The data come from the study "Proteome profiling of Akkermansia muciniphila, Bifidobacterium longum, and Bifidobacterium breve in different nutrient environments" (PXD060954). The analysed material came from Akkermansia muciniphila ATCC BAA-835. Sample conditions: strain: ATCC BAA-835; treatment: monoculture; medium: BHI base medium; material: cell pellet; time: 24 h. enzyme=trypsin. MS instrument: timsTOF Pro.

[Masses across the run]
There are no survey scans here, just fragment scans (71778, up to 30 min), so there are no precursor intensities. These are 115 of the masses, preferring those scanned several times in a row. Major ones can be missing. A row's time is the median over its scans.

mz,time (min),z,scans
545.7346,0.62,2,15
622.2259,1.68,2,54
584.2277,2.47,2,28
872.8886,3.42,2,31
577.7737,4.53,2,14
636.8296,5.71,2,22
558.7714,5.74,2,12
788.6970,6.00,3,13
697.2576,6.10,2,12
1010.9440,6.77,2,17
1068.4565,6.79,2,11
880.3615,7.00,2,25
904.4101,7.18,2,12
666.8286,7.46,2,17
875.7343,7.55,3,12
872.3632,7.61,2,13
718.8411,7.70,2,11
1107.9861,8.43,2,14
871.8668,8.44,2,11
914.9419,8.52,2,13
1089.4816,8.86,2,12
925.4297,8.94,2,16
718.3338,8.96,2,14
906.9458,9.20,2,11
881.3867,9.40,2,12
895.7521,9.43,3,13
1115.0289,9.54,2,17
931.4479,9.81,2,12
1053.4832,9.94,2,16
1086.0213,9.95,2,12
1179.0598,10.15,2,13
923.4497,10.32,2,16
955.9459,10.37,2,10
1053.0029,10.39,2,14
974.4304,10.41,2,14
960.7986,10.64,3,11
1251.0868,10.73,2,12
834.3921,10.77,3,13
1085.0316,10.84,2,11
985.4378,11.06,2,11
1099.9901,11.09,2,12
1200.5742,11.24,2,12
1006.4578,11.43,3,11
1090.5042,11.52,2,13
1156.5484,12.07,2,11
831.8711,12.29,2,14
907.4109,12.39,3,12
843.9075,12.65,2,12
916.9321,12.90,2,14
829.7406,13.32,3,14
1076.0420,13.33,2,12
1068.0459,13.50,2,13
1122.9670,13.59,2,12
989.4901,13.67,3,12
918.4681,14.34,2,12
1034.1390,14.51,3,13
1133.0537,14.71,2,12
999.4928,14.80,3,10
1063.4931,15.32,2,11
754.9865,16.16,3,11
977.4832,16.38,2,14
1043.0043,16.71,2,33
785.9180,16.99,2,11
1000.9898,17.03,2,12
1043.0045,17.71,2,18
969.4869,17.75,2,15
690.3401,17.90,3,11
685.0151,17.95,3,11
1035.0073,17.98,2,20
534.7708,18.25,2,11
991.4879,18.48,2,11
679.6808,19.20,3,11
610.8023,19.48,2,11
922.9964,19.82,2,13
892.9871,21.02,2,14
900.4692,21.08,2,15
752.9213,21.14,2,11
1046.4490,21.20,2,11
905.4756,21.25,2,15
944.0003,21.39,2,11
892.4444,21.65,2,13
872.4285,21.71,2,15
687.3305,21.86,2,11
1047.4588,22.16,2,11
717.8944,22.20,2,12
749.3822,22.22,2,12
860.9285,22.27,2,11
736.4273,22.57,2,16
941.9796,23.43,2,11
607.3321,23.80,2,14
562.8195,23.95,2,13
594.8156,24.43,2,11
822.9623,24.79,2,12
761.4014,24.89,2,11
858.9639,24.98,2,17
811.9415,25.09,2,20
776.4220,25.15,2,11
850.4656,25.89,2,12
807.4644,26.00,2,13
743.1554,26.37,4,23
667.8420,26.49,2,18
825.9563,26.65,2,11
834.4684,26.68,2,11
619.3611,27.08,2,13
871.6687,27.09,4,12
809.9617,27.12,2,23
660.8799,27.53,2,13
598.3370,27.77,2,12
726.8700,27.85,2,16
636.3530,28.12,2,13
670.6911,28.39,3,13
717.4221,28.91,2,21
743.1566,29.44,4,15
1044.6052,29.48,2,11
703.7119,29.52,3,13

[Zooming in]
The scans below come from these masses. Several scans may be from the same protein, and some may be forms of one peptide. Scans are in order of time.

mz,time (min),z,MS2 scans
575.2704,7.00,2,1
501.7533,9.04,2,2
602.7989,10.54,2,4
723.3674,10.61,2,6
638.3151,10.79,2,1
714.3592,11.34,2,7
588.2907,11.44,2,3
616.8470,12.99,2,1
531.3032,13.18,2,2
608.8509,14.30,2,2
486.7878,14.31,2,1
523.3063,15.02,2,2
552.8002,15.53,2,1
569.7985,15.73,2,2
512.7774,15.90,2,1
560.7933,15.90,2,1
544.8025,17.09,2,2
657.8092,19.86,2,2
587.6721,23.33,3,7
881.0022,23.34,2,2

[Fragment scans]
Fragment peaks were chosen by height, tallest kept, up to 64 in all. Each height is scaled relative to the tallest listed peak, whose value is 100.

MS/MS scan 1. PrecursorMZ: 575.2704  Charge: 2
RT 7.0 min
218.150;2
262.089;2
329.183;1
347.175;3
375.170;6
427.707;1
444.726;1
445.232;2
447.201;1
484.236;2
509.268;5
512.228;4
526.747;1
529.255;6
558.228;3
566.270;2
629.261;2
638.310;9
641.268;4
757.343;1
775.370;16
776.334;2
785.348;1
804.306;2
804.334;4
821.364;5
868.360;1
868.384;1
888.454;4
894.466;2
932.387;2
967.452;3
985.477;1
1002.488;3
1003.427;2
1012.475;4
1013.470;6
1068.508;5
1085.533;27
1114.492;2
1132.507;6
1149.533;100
First choice: M[+15.9949]NIHEYQAK
Confidence: confident
Source protein: Succinate--CoA ligase [ADP-forming] subunit beta (sucC, B2UMH5)
Peak annotations: y2 (218.150) | b2 (262.089) | y3-NH3 (329.183) | a3 (347.175) | b3 (375.170) | y7^2 (444.726) | a4 (484.236) | y4 (509.268) | b4 (512.228) | internal-HEYQ (558.228) | prec-H2O^2 (566.270) | y5 (638.310) | b5 (641.268) | y6 (775.370) | a6 (776.334) | b6 (804.334) | y7 (888.454) | b7 (932.387) | y8-NH3 (985.477) | y8 (1002.488) | b8 (1003.427) | prec (1149.533)

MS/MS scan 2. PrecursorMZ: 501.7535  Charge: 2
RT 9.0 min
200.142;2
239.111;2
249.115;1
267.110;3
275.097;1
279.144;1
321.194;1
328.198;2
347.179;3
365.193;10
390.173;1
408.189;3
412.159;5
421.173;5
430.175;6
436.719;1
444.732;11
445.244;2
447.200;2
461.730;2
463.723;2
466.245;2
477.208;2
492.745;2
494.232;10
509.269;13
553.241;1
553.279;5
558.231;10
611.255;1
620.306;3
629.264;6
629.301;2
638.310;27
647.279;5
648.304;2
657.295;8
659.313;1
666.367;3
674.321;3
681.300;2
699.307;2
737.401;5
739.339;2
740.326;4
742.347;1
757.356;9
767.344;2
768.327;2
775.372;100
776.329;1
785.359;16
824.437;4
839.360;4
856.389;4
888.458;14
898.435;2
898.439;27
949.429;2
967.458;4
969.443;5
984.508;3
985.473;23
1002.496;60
Relative to scan 1, the neutral mass is about 147.03 Da lighter. Recurring here: that scan's y4, y5, y6, y7 and y7^2. Moved by the same mass: scan 1's b4 to 365.193 (b3 here), b5 to 494.232 (b4 here), b6 to 657.295 (b5 here), b7 to 785.359 (b6 here), b8 to 856.389 (b7 here).
First choice: NIHEYQAK
Confidence: confident
Source protein: Succinate--CoA ligase [ADP-forming] subunit beta (sucC, B2UMH5)
Peak annotations: a2 (200.142) | b4-NH3^2 (239.111) | internal-HE (267.110) | y3-H2O (328.198) | b3-H2O (347.179) | b3 (365.193) | internal-EYQ (421.173) | y7^2 (444.732) | b4-NH3 (477.208) | prec-H2O^2 (492.745) | b4 (494.232) | y4 (509.269) | internal-HEYQ (558.231) | y5-H2O (620.306) | a5 (629.301) | y5 (638.310) | b5 (657.295) | y6-H2O (757.356) | b6-H2O (767.344) | b6-NH3 (768.327) | y6 (775.372) | b6 (785.359) | b7-NH3 (839.360) | b7 (856.389) | y7 (888.458) | prec (1002.496)

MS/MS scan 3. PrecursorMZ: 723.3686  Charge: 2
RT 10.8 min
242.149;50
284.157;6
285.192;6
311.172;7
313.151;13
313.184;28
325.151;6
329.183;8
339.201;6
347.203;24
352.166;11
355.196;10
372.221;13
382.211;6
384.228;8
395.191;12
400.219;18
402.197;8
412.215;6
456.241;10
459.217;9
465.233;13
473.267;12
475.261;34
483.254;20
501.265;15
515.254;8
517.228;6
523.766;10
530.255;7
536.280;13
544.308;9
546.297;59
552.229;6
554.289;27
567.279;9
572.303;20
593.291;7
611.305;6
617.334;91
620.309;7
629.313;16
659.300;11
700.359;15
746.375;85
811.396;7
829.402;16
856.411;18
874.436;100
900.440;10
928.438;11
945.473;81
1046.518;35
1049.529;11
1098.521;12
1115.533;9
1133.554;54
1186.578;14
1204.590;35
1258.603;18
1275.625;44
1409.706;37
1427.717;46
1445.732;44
First choice: GIAASTAQEAAQTAR
Confidence: confident
Source protein: Succinate--CoA ligase [ADP-forming] subunit beta (sucC, B2UMH5)
Peak annotations: b3 (242.149) | a4 (285.192) | b4 (313.184) | y3 (347.203) | a5 (372.221) | b5-H2O (382.211) | b5 (400.219) | a6 (473.267) | y4 (475.261) | b6-H2O (483.254) | b6 (501.265) | y10-NH3^2 (515.254) | y10^2 (523.766) | a7 (544.308) | y5 (546.297) | b7-H2O (554.289) | y11^2 (567.279) | b7 (572.303) | y6 (617.334) | y13-H2O^2 (629.313) | b8 (700.359) | y7 (746.375) | b9-H2O (811.396) | b9 (829.402) | y8 (874.436) | b10 (900.440) | y9-NH3 (928.438) | y9 (945.473) | y10 (1046.518) | y11-H2O (1115.533) | y11 (1133.554) | y12-H2O (1186.578) | y12 (1204.590) | y13-NH3 (1258.603) | y13 (1275.625) | prec (1445.732)

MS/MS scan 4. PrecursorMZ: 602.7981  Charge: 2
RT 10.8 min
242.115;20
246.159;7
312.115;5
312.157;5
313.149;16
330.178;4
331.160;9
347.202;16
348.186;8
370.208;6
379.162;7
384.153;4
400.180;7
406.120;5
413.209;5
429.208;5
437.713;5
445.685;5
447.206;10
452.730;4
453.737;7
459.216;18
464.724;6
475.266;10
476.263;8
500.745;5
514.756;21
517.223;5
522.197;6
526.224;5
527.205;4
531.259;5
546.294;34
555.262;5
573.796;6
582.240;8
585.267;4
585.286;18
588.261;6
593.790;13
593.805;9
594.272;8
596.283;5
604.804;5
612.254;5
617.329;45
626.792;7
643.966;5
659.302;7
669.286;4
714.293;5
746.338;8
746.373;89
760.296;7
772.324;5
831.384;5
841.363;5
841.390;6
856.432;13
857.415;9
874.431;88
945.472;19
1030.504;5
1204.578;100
Against scan 3, the neutral mass is about 241.14 Da lighter. Recurring here: that scan's y3, y4, y5, y6, y7, y8 and y9. Moved by the same mass: scan 3's b7 to 331.160 (b4 here), b8 to 459.216 (b5 here), b9 to 588.261 (b6 here), b10 to 659.302 (b7 here).
First choice: ASTAQEAAQTAR
Confidence: confident
Source protein: Succinate--CoA ligase [ADP-forming] subunit beta (sucC, B2UMH5)
Peak annotations: b3-H2O (242.115) | y2 (246.159) | b4-H2O (313.149) | y3-NH3 (330.178) | b4 (331.160) | y3 (347.202) | internal-AQEA (400.180) | y8-NH3^2 (429.208) | b5 (459.216) | y9-NH3^2 (464.724) | y4 (475.266) | y10-H2O^2 (514.756) | y5 (546.294) | b6 (588.261) | prec-H2O^2 (593.790) | y6 (617.329) | b7 (659.302) | y7 (746.373) | b9-NH3 (841.363) | y8-H2O (856.432) | y8-NH3 (857.415) | y8 (874.431) | y9 (945.472)

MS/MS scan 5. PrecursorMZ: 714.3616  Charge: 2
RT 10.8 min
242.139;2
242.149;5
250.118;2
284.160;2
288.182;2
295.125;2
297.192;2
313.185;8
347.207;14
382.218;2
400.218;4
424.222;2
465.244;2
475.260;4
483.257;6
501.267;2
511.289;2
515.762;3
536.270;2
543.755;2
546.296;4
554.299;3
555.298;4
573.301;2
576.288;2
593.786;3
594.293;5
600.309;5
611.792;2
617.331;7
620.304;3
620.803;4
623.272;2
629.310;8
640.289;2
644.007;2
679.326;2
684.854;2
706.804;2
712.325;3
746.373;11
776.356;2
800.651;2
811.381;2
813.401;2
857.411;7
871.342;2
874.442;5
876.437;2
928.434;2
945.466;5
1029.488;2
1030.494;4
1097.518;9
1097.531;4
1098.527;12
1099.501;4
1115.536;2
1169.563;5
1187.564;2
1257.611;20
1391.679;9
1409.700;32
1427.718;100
Compared with scan 3, this peptide measures about 18.01 Da lighter. Shared peaks include scan 3's b5, y3, y4, y5, y6, y7, y8 and y9. Moved by the same mass: scan 3's b6 to 483.257, b7 to 554.299, b9 to 811.381, y11 to 1115.536, y13 to 1257.611.
First choice: GIAAST[-18.0106]AQEAAQTAR
Confidence: likely
Also possible: GIAAS[-18.0106]TAQEAAQTAR (unlikely)
The peaks do not settle the modification site.
Source protein: Succinate--CoA ligase [ADP-forming] subunit beta (sucC, B2UMH5)
Peak annotations (top candidate): b3 (242.149) | b4 (313.185) | y3 (347.207) | b5 (400.218) | b6-H2O (465.244) | y4 (475.260) | b6 (483.257) | y5 (546.296) | b7 (554.299) | y12^2 (593.786) | y6-NH3 (600.309) | y6 (617.331) | y13-H2O^2 (620.304) | y13-NH3^2 (620.803) | y13^2 (629.310) | y7 (746.373) | b9 (811.381) | y8-NH3 (857.411) | y8 (874.442) | y9-NH3 (928.434) | y9 (945.466) | y11-H2O (1097.531) | y11-NH3 (1098.527) | y11 (1115.536) | y12-NH3 (1169.563) | y13 (1257.611) | prec (1427.718)

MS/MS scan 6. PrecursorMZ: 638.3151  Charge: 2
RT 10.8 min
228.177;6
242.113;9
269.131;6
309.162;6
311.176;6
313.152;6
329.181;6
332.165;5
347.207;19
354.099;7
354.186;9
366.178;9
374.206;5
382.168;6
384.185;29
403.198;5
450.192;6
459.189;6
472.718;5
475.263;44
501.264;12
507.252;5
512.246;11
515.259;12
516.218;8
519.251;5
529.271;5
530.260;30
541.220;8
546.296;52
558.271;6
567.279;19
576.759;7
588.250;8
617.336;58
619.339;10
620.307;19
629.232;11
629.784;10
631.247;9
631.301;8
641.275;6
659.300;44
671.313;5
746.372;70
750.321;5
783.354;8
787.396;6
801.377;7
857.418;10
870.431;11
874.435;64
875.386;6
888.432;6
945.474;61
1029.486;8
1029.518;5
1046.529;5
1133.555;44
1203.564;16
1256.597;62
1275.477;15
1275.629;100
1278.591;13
Against scan 4, the neutral mass is about 71.03 Da heavier. Recurring here: scan 4's y3, y4, y5, y6, y7, y8 and y9. Shifted by that mass: scan 4's b5 to 530.260 (b6 here), b6 to 659.300 (b7 here).
First choice: AASTAQEAAQTAR
Confidence: confident
Source protein: Succinate--CoA ligase [ADP-forming] subunit beta (sucC, B2UMH5)
Peak annotations: b4-H2O (313.152) | y3 (347.207) | b5-H2O (384.185) | y4 (475.263) | b6-H2O (512.246) | y10-NH3^2 (515.259) | y5-NH3 (529.271) | b6 (530.260) | y5 (546.296) | y11-H2O^2 (558.271) | y11^2 (567.279) | y6 (617.336) | a7 (631.301) | b7 (659.300) | y7 (746.372) | b9-H2O (783.354) | b9 (801.377) | y8-NH3 (857.418) | y8 (874.435) | y9 (945.474) | y10-NH3 (1029.486) | y10 (1046.529) | y11 (1133.555) | prec (1275.629)

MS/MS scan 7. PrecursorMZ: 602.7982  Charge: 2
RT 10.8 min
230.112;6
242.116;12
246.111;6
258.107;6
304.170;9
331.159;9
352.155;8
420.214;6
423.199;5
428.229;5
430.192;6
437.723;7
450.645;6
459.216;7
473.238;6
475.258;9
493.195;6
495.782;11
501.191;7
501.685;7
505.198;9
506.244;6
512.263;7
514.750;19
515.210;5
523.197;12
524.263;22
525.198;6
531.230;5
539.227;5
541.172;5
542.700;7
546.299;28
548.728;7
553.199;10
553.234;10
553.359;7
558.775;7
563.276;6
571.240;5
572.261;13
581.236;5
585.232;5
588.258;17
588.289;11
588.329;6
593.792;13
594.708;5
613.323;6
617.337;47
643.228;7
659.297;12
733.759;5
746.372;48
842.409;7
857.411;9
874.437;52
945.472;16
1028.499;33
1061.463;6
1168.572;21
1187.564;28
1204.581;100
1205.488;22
Same precursor as scan 4 and at about the same time. Recurring here: that scan's b6, b7, y4, y5, y6, y7, y8 and y9.
First choice: ASTAQEAAQTAR
Confidence: confident
Source protein: Succinate--CoA ligase [ADP-forming] subunit beta (sucC, B2UMH5)
Peak annotations: internal-QT (230.112) | b3-H2O (242.116) | internal-QE (258.107) | b4 (331.159) | internal-TAQE (430.192) | y8^2 (437.723) | b5 (459.216) | y9^2 (473.238) | y4 (475.258) | y10-H2O^2 (514.750) | y5 (546.299) | y11-NH3^2 (558.775) | b6-NH3 (571.240) | b6 (588.258) | prec-H2O^2 (593.792) | y6 (617.337) | b7 (659.297) | y7 (746.372) | y8-NH3 (857.411) | y8 (874.437) | y9 (945.472) | y10-H2O (1028.499) | prec (1204.581)

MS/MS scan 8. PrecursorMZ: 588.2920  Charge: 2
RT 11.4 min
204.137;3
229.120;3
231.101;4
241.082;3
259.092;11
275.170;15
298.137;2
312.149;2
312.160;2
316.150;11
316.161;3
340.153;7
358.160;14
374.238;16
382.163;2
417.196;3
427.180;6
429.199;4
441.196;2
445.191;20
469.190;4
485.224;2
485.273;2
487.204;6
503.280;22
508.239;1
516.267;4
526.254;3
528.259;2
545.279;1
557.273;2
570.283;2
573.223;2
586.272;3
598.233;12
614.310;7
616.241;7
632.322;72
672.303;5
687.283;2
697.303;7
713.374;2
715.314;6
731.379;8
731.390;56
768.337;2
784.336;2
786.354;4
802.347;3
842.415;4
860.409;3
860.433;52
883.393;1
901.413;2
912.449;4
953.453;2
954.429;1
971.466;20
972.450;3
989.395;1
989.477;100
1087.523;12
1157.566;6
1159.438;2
First choice: SVEEVEEVAGK
Confidence: confident
Source protein: Succinate--CoA ligase [ADP-forming] subunit beta (sucC, B2UMH5)
Peak annotations: internal-EE-H2O (241.082) | internal-EE (259.092) | y3 (275.170) | b3-H2O (298.137) | b3 (316.150) | internal-VEE (358.160) | y4 (374.238) | a4 (417.196) | b4-H2O (427.180) | internal-EEVA (429.199) | b4 (445.191) | y5-H2O (485.273) | internal-EEVE (487.204) | y5 (503.280) | b5-H2O (526.254) | y6-H2O (614.310) | y6 (632.322) | y7-H2O (713.374) | y7 (731.390) | b7-H2O (784.336) | b7 (802.347) | y8-H2O (842.415) | y8 (860.433) | b8-H2O (883.393) | b8 (901.413) | y9-H2O (971.466) | b9 (972.450) | y9 (989.477)

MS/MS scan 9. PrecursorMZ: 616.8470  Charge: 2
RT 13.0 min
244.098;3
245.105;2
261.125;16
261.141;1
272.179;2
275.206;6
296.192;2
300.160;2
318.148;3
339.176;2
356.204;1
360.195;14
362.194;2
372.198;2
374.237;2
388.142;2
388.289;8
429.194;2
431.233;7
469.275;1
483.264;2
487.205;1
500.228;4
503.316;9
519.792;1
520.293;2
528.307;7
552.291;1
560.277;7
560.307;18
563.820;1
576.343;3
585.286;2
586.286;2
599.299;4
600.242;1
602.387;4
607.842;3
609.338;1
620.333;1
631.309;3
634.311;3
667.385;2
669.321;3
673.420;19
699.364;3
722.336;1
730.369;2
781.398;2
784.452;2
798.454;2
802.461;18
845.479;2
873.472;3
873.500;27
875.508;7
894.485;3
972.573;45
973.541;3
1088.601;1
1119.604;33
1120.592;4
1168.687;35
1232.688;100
First choice: IM[+15.9949]VAEAVDLKK
Confidence: confident
Source protein: Succinate--CoA ligase [ADP-forming] subunit beta (sucC, B2UMH5)
Peak annotations: b2 (261.125) | y2 (275.206) | internal-M[+15.9949]VA (318.148) | b3 (360.195) | y3 (388.289) | b4 (431.233) | y4 (503.316) | y10-CH4SO^2 (528.307) | b5 (560.277) | y10^2 (560.307) | y5 (602.387) | prec-H2O^2 (607.842) | b6 (631.309) | y6 (673.420) | b7 (730.369) | y7-H2O (784.452) | y7 (802.461) | y8 (873.500) | b9-CH4SO (894.485) | y9 (972.573) | y10 (1119.604) | prec (1232.688)

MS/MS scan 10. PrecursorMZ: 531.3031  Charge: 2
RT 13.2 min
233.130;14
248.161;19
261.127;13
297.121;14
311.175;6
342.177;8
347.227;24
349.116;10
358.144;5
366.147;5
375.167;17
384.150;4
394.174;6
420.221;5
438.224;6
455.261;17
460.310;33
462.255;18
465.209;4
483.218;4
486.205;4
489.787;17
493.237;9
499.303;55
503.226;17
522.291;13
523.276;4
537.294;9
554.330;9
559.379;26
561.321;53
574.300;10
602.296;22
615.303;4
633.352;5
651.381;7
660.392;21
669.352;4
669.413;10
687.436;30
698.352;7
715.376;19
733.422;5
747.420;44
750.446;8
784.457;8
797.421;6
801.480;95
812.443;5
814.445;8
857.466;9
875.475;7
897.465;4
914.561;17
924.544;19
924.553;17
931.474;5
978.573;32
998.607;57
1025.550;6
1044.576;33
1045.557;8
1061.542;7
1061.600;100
First choice: M[+15.9949]LNQVLVTK
Confidence: confident
Source protein: Succinate--CoA ligase [ADP-forming] subunit beta (sucC, B2UMH5)
Peak annotations: a2 (233.130) | y2 (248.161) | b2 (261.127) | internal-NQV (342.177) | y3 (347.227) | b3-NH3 (358.144) | b3 (375.167) | internal-LNQV (455.261) | y4 (460.310) | prec-CH4SO^2 (499.303) | b4 (503.226) | y5 (559.379) | a5 (574.300) | b5 (602.296) | b6-CH4SO (651.381) | y6 (687.436) | b6-NH3 (698.352) | b6 (715.376) | b7-CH4SO (750.446) | y7-NH3 (784.457) | b7-NH3 (797.421) | y7 (801.480) | b7 (814.445) | y8 (914.561) | prec (1061.600)

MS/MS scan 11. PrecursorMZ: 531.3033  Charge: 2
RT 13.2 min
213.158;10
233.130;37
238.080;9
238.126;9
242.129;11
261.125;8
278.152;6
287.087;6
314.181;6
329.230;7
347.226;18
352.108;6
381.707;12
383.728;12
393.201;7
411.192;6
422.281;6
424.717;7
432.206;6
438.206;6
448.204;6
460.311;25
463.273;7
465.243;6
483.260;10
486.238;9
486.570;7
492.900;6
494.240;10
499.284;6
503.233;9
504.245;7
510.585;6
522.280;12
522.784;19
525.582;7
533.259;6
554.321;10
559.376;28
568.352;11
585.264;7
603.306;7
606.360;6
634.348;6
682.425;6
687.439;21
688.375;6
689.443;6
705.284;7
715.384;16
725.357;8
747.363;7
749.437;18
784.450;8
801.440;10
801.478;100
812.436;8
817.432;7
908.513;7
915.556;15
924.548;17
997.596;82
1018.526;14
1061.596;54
The same precursor as scan 10 and at about the same time. Shared peaks include scan 10's b2, b4, b6, y3, y4, y5, y6 and y7.
First choice: M[+15.9949]LNQVLVTK
Confidence: confident
Source protein: Succinate--CoA ligase [ADP-forming] subunit beta (sucC, B2UMH5)
Peak annotations: a2 (233.130) | b2 (261.125) | y3 (347.226) | y4 (460.311) | b4 (503.233) | prec-NH3^2 (522.784) | y5 (559.376) | b5-NH3 (585.264) | y6 (687.439) | b6 (715.384) | y7-NH3 (784.450) | y7 (801.478) | prec (1061.596)

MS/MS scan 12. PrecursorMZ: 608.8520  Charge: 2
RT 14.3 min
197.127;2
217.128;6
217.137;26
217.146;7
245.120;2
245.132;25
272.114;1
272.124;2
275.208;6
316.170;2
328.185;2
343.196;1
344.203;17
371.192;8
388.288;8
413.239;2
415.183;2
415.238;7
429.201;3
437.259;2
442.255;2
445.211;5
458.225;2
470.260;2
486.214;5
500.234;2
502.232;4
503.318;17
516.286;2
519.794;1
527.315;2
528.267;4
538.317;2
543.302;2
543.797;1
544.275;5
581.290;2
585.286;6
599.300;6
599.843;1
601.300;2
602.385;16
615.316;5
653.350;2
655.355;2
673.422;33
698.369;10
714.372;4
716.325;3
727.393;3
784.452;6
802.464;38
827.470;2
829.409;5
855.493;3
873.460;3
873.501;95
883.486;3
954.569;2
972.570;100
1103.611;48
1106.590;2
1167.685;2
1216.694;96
Against scan 9, this peptide measures about 15.99 Da lighter. Recurring here: scan 9's y2, y3, y4, y5, y6, y7, y8 and y9. Moved by the same mass: that scan's b2 to 245.132, b3 to 344.203, b4 to 415.238, b5 to 544.275, b6 to 615.316.
First choice: IMVAEAVDLKK
Confidence: confident
Source protein: Succinate--CoA ligase [ADP-forming] subunit beta (sucC, B2UMH5)
Peak annotations: a2 (217.137) | b2 (245.132) | internal-AEA (272.124) | y2 (275.208) | internal-VDL (328.185) | b3 (344.203) | internal-VAEA (371.192) | y3 (388.288) | internal-EAVD (415.183) | b4 (415.238) | y8^2 (437.259) | y4 (503.318) | a5 (516.286) | y10-H2O^2 (543.302) | y10-NH3^2 (543.797) | b5 (544.275) | prec-H2O^2 (599.843) | y5 (602.385) | b6 (615.316) | y6 (673.422) | y7-H2O (784.452) | y7 (802.464) | b8 (829.409) | y8-H2O (855.493) | y8 (873.501) | y9-H2O (954.569) | y9 (972.570) | y10 (1103.611) | prec (1216.694)

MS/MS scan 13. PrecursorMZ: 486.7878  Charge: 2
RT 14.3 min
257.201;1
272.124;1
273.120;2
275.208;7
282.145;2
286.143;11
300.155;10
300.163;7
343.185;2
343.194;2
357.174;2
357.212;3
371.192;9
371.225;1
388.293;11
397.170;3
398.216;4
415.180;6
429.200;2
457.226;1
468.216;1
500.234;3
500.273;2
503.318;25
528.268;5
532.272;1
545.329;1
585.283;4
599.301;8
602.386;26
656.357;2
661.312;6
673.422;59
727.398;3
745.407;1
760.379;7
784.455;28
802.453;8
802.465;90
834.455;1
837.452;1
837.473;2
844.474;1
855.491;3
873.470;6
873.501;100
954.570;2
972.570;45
Against scan 12, this peptide measures about 244.13 Da lighter. The peaks in common include scan 12's y2, y3, y4, y5, y6, y7 and y8. Shifted by that mass: scan 12's b5 to 300.155 (b3 here), b6 to 371.192 (b4 here), b8 to 585.283 (b6 here).
First choice: VAEAVDLKK
Confidence: confident
Source protein: Succinate--CoA ligase [ADP-forming] subunit beta (sucC, B2UMH5)
Peak annotations: internal-AEA (272.124) | y2 (275.208) | b3-H2O (282.145) | b3 (300.155) | a4 (343.194) | internal-DLK (357.212) | b4 (371.192) | y3 (388.293) | internal-EAVD (415.180) | y4 (503.318) | b6 (585.283) | y5 (602.386) | y6 (673.422) | y7-H2O (784.455) | y7 (802.465) | y8-H2O (855.491) | y8 (873.501) | prec (972.570)

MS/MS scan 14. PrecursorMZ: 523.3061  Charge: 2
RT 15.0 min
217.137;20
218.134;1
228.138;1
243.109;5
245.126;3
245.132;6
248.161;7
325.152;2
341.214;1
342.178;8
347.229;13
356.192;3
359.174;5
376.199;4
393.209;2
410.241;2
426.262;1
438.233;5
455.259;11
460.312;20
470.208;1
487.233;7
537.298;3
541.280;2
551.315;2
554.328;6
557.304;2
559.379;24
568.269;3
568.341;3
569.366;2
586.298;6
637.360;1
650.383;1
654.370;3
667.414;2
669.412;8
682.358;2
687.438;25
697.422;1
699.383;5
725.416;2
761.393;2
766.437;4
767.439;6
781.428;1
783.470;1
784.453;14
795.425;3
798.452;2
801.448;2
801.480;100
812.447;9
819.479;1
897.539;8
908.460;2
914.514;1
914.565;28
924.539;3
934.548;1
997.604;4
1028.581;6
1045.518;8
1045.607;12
Relative to scan 10, this peptide measures about 15.99 Da lighter. Shared peaks include scan 10's y2, y3, y4, y5, y6, y7 and y8. Shifted by that mass: scan 10's b2 to 245.132, b3 to 359.174, b4 to 487.233, b5 to 586.298, b6 to 699.383.
First choice: MLNQVLVTK
Confidence: confident
Source protein: Succinate--CoA ligase [ADP-forming] subunit beta (sucC, B2UMH5)
Peak annotations: a2 (217.137) | internal-NQ (243.109) | b2 (245.132) | y2 (248.161) | internal-NQV (342.178) | y3 (347.229) | internal-LNQ (356.192) | b3 (359.174) | internal-LNQV (455.259) | y4 (460.312) | b4-NH3 (470.208) | b4 (487.233) | y5 (559.379) | b5 (586.298) | b6-NH3 (682.358) | y6 (687.438) | b6 (699.383) | b7-NH3 (781.428) | y7-H2O (783.470) | y7-NH3 (784.453) | b7 (798.452) | y7 (801.480) | y8-NH3 (897.539) | y8 (914.565) | prec (1045.607)

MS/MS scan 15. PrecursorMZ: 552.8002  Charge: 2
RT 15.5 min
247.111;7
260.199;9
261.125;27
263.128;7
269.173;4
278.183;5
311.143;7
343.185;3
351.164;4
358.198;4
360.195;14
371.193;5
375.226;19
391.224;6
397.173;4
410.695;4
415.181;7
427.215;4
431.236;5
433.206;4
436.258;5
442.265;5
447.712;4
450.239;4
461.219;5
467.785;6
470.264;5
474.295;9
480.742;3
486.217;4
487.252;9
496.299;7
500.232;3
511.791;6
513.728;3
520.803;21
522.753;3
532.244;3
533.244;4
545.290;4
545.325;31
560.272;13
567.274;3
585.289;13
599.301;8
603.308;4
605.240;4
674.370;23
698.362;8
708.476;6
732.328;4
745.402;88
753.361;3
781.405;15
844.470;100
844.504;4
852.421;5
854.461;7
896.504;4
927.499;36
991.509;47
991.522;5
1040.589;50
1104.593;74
Compared with scan 9, the neutral mass is about 128.09 Da lighter. Recurring here: scan 9's b2, b3, b4 and b5. Shifted by that mass: scan 9's y3 to 260.199 (y2 here), y4 to 375.226 (y3 here), y5 to 474.295 (y4 here), y6 to 545.325 (y5 here), y7 to 674.370 (y6 here).
First choice: IM[+15.9949]VAEAVDLK
Confidence: confident
Source protein: Succinate--CoA ligase [ADP-forming] subunit beta (sucC, B2UMH5)
Peak annotations: internal-M[+15.9949]V (247.111) | y2 (260.199) | b2 (261.125) | y3-NH3 (358.198) | b3 (360.195) | internal-VAEA (371.193) | y3 (375.226) | internal-EAVD (415.181) | b4 (431.236) | y4 (474.295) | y9-H2O^2 (487.252) | prec-CH4SO^2 (520.803) | y5 (545.325) | b5 (560.272) | y6 (674.370) | y7 (745.402) | b8-CH4SO (781.405) | y8 (844.470) | y9 (991.509) | prec (1104.593)

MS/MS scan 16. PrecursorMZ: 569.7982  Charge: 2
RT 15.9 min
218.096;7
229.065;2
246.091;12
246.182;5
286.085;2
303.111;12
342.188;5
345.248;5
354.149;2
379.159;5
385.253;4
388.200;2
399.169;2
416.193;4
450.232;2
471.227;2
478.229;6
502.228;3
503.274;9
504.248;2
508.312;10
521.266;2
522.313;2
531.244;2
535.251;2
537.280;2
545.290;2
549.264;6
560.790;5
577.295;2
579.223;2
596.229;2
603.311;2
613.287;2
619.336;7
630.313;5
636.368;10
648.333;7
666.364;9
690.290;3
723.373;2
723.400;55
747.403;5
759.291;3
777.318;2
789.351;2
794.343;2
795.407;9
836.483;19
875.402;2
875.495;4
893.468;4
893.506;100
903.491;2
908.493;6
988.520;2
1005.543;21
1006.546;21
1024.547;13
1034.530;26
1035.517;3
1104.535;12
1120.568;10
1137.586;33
First choice: NMGLSQYVVK
Confidence: confident
Source protein: Succinate--CoA ligase [ADP-forming] subunit beta (sucC, B2UMH5)
Peak annotations: a2 (218.096) | b2-NH3 (229.065) | b2 (246.091) | y2 (246.182) | b3-NH3 (286.085) | b3 (303.111) | y3 (345.248) | internal-SQY (379.159) | a4 (388.200) | b4-NH3 (399.169) | b4 (416.193) | internal-SQYV (478.229) | y4 (508.312) | prec-H2O^2 (560.790) | y5-NH3 (619.336) | y5 (636.368) | y6 (723.400) | b7-NH3 (777.318) | b7 (794.343) | y7 (836.483) | b8-H2O (875.402) | y8-H2O (875.495) | y8 (893.506) | y9-H2O (1006.546) | y9 (1024.547)

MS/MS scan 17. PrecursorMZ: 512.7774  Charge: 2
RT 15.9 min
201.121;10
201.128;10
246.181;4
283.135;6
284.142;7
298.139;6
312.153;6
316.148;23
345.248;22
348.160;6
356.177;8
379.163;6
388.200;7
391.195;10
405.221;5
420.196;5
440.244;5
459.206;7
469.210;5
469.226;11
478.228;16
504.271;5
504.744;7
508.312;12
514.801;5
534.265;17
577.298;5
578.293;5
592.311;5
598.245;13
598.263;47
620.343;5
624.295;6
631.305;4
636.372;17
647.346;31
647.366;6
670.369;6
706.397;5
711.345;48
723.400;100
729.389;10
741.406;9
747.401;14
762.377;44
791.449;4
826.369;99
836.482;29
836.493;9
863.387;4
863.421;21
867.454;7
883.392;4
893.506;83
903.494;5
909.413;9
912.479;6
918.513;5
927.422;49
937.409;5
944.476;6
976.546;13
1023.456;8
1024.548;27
Relative to scan 16, this peptide measures about 114.04 Da lighter. The peaks in common include scan 16's y2, y3, y4, y5, y6, y7 and y8.
First choice: MGLSQYVVK
Confidence: confident
Source protein: Succinate--CoA ligase [ADP-forming] subunit beta (sucC, B2UMH5)
Peak annotations: y2 (246.181) | b3-H2O (284.142) | y3 (345.248) | internal-SQY (379.163) | internal-QYV (391.195) | internal-SQYV (478.228) | y4 (508.312) | y5 (636.372) | y6 (723.400) | y7 (836.482) | y8 (893.506) | prec (1024.548)

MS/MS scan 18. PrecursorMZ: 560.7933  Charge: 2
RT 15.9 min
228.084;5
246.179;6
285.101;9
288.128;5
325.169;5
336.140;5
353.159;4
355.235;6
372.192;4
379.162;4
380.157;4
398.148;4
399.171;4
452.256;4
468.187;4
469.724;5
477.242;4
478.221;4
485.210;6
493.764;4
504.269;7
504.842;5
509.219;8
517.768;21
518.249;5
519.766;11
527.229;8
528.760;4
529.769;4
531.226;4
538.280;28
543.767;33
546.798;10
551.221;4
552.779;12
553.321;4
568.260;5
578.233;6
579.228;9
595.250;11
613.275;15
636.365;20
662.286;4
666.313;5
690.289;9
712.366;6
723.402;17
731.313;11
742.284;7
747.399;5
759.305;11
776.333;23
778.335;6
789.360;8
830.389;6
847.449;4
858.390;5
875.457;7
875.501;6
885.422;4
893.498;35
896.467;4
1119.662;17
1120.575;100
First choice: no peptide assigned

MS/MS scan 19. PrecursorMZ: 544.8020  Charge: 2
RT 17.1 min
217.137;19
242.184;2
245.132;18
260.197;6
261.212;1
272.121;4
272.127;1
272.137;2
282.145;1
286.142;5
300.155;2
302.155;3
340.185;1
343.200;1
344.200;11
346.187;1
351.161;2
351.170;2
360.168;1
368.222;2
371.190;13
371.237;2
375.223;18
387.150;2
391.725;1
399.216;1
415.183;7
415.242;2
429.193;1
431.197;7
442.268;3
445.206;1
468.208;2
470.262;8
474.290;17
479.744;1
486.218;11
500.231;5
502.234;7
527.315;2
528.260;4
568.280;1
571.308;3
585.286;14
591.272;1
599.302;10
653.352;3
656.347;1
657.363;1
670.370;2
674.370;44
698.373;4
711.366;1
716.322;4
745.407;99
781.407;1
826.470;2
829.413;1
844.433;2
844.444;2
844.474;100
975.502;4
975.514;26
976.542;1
Relative to scan 15, this peptide measures about 16.00 Da lighter. The peaks in common include scan 15's y2, y3, y4, y6, y7 and y8. Moved by the same mass: that scan's b2 to 245.132, b3 to 344.200, y9 to 975.514.
First choice: IMVAEAVDLK
Confidence: confident
Source protein: Succinate--CoA ligase [ADP-forming] subunit beta (sucC, B2UMH5)
Peak annotations: a2 (217.137) | y2-H2O (242.184) | b2 (245.132) | y2 (260.197) | internal-VAE-H2O (282.145) | internal-AVD (286.142) | internal-VAE (300.155) | internal-MVA (302.155) | b3 (344.200) | internal-VAEA (371.190) | y3 (375.223) | internal-EAVD (415.183) | internal-MVAE (431.197) | y4 (474.290) | y9-NH3^2 (479.744) | y5-H2O (527.315) | y6 (674.370) | y7 (745.407) | y8-H2O (826.470) | b8 (829.413) | y8 (844.474) | y9 (975.514)

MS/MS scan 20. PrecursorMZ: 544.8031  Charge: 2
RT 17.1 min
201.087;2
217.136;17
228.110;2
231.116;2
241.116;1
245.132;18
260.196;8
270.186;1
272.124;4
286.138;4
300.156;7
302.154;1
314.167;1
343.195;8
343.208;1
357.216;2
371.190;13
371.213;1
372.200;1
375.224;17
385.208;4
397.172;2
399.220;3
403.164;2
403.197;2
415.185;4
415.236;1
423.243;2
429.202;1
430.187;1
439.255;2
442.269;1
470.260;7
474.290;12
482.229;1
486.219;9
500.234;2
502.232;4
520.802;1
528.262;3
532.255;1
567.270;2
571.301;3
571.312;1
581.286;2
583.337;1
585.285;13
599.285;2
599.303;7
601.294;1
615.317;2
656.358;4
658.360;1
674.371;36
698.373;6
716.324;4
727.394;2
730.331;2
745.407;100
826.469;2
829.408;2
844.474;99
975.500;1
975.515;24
Same precursor as scan 19 and at about the same time. Shared peaks include scan 19's b8, y2, y3, y4, y6, y7, y8 and y9.
First choice: IMVAEAVDLK
Confidence: confident
Source protein: Succinate--CoA ligase [ADP-forming] subunit beta (sucC, B2UMH5)
Peak annotations: internal-AE (201.087) | a2 (217.136) | internal-MV (231.116) | b2 (245.132) | y2 (260.196) | internal-AEA (272.124) | internal-AVD (286.138) | internal-VAE (300.156) | internal-MVA (302.154) | y3-H2O (357.216) | internal-VAEA (371.190) | y3 (375.224) | internal-AVDL (399.220) | b4 (415.236) | y4 (474.290) | b6 (615.317) | y6-H2O (656.358) | y6 (674.371) | y7-H2O (727.394) | y7 (745.407) | y8-H2O (826.469) | b8 (829.408) | y8 (844.474) | y9 (975.515)

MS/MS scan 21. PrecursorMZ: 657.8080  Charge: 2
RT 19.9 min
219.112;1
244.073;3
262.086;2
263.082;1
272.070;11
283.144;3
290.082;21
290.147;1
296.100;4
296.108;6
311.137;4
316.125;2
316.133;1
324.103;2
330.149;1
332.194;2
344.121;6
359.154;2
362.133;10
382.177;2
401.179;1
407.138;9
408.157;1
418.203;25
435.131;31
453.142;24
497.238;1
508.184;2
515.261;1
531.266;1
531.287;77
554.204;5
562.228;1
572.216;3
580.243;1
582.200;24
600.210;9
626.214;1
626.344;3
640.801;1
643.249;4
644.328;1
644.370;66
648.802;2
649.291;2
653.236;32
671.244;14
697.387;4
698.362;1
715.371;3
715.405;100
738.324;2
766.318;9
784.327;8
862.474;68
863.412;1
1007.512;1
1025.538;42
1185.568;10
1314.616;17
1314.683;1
First choice: EC[+57.0215]YFAILQDR
Confidence: confident
Source protein: Succinate--CoA ligase [ADP-forming] subunit beta (sucC, B2UMH5)
Peak annotations: internal-FA (219.112) | a2 (262.086) | b2-H2O (272.070) | internal-YF-CO (283.144) | b2 (290.082) | y2 (290.147) | internal-YF (311.137) | internal-FAI (332.194) | internal-YFA (382.177) | y3-NH3 (401.179) | y3 (418.203) | b3-H2O (435.131) | b3 (453.142) | y4 (531.287) | a4 (572.216) | b4-H2O (582.200) | b4 (600.210) | a5 (643.249) | y5 (644.370) | prec-H2O^2 (648.802) | prec-NH3^2 (649.291) | b5-H2O (653.236) | b5 (671.244) | y6 (715.405) | b6-H2O (766.318) | b6 (784.327) | y7 (862.474) | y8 (1025.538) | y9 (1185.568) | prec (1314.616)

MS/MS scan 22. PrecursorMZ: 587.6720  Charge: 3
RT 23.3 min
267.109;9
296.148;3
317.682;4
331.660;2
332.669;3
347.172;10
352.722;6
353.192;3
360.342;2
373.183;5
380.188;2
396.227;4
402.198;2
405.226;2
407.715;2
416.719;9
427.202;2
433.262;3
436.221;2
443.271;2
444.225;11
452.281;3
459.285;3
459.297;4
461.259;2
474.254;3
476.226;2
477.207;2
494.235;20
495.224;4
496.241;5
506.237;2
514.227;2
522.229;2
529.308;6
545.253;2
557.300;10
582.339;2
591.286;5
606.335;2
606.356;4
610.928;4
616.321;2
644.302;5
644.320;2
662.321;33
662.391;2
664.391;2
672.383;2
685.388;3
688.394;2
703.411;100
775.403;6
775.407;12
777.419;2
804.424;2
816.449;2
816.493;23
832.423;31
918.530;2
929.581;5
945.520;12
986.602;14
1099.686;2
First choice: EHINPALGILPFQALK
Confidence: confident
Source protein: Succinate--CoA ligase [ADP-forming] subunit beta (sucC, B2UMH5)
Peak annotations: b2 (267.109) | b5^2 (296.148) | b6^2 (331.660) | internal-FQA (347.172) | b3 (380.188) | b8-H2O^2 (407.715) | b8^2 (416.719) | internal-PFQA (444.225) | y4 (459.297) | b4-H2O (476.226) | b4-NH3 (477.207) | b4 (494.235) | b5 (591.286) | y5 (606.356) | b6-H2O (644.320) | b6 (662.321) | y6 (703.411) | b7 (775.407) | y7 (816.493) | b8 (832.423) | y8 (929.581) | b9 (945.520) | y9 (986.602) | y10 (1099.686)

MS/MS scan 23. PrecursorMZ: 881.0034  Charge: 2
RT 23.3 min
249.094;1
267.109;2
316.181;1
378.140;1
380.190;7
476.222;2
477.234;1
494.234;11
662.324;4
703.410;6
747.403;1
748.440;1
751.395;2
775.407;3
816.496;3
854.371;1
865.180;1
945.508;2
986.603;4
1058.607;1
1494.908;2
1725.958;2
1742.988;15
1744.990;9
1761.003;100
Same neutral mass as scan 22, in a different charge state and at about the same time. Recurring here: that scan's b3, b4, b6, b7, b9, y6, y7 and y9.
First choice: EHINPALGILPFQALK
Confidence: probable
Source protein: Succinate--CoA ligase [ADP-forming] subunit beta (sucC, B2UMH5)
Peak annotations: b2-H2O (249.094) | b2 (267.109) | b3 (380.190) | b4-H2O (476.222) | b4 (494.234) | b6 (662.324) | y6 (703.410) | b7 (775.407) | y7 (816.496) | b9 (945.508) | y9 (986.603) | b10 (1058.607) | y14 (1494.908) | prec (1761.003)

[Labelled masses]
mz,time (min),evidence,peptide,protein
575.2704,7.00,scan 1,M[+15.9949]NIHEYQAK,sucC
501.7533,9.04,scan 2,NIHEYQAK,sucC
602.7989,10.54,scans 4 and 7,ASTAQEAAQTAR,sucC
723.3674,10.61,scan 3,GIAASTAQEAAQTAR,sucC
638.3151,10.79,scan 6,AASTAQEAAQTAR,sucC
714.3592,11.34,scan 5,GIAAST[-18.0106]AQEAAQTAR (site uncertain),sucC
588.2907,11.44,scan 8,SVEEVEEVAGK,sucC
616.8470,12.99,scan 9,IM[+15.9949]VAEAVDLKK,sucC
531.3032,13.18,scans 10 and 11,M[+15.9949]LNQVLVTK,sucC
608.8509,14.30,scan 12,IMVAEAVDLKK,sucC
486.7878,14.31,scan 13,VAEAVDLKK,sucC
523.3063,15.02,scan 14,MLNQVLVTK,sucC
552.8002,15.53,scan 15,IM[+15.9949]VAEAVDLK,sucC
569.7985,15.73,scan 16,NMGLSQYVVK,sucC
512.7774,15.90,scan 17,MGLSQYVVK,sucC
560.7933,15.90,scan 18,unassigned,-
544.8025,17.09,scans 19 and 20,IMVAEAVDLK,sucC
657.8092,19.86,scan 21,EC[+57.0215]YFAILQDR,sucC
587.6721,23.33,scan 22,EHINPALGILPFQALK,sucC
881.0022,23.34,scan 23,EHINPALGILPFQALK,sucC

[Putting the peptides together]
- Scans 1, 2, 3, 4, 5, 6, 7, 8, 9, 10, 11, 12, 13, 14, 15, 16, 17, 19, 20, 21, 22 and 23: 14 peptides of Succinate--CoA ligase [ADP-forming] subunit beta (sucC, B2UMH5). These scans cover residues 1-9, 22-46, 72-91, 103-123 and 154-169 of its 393 residues.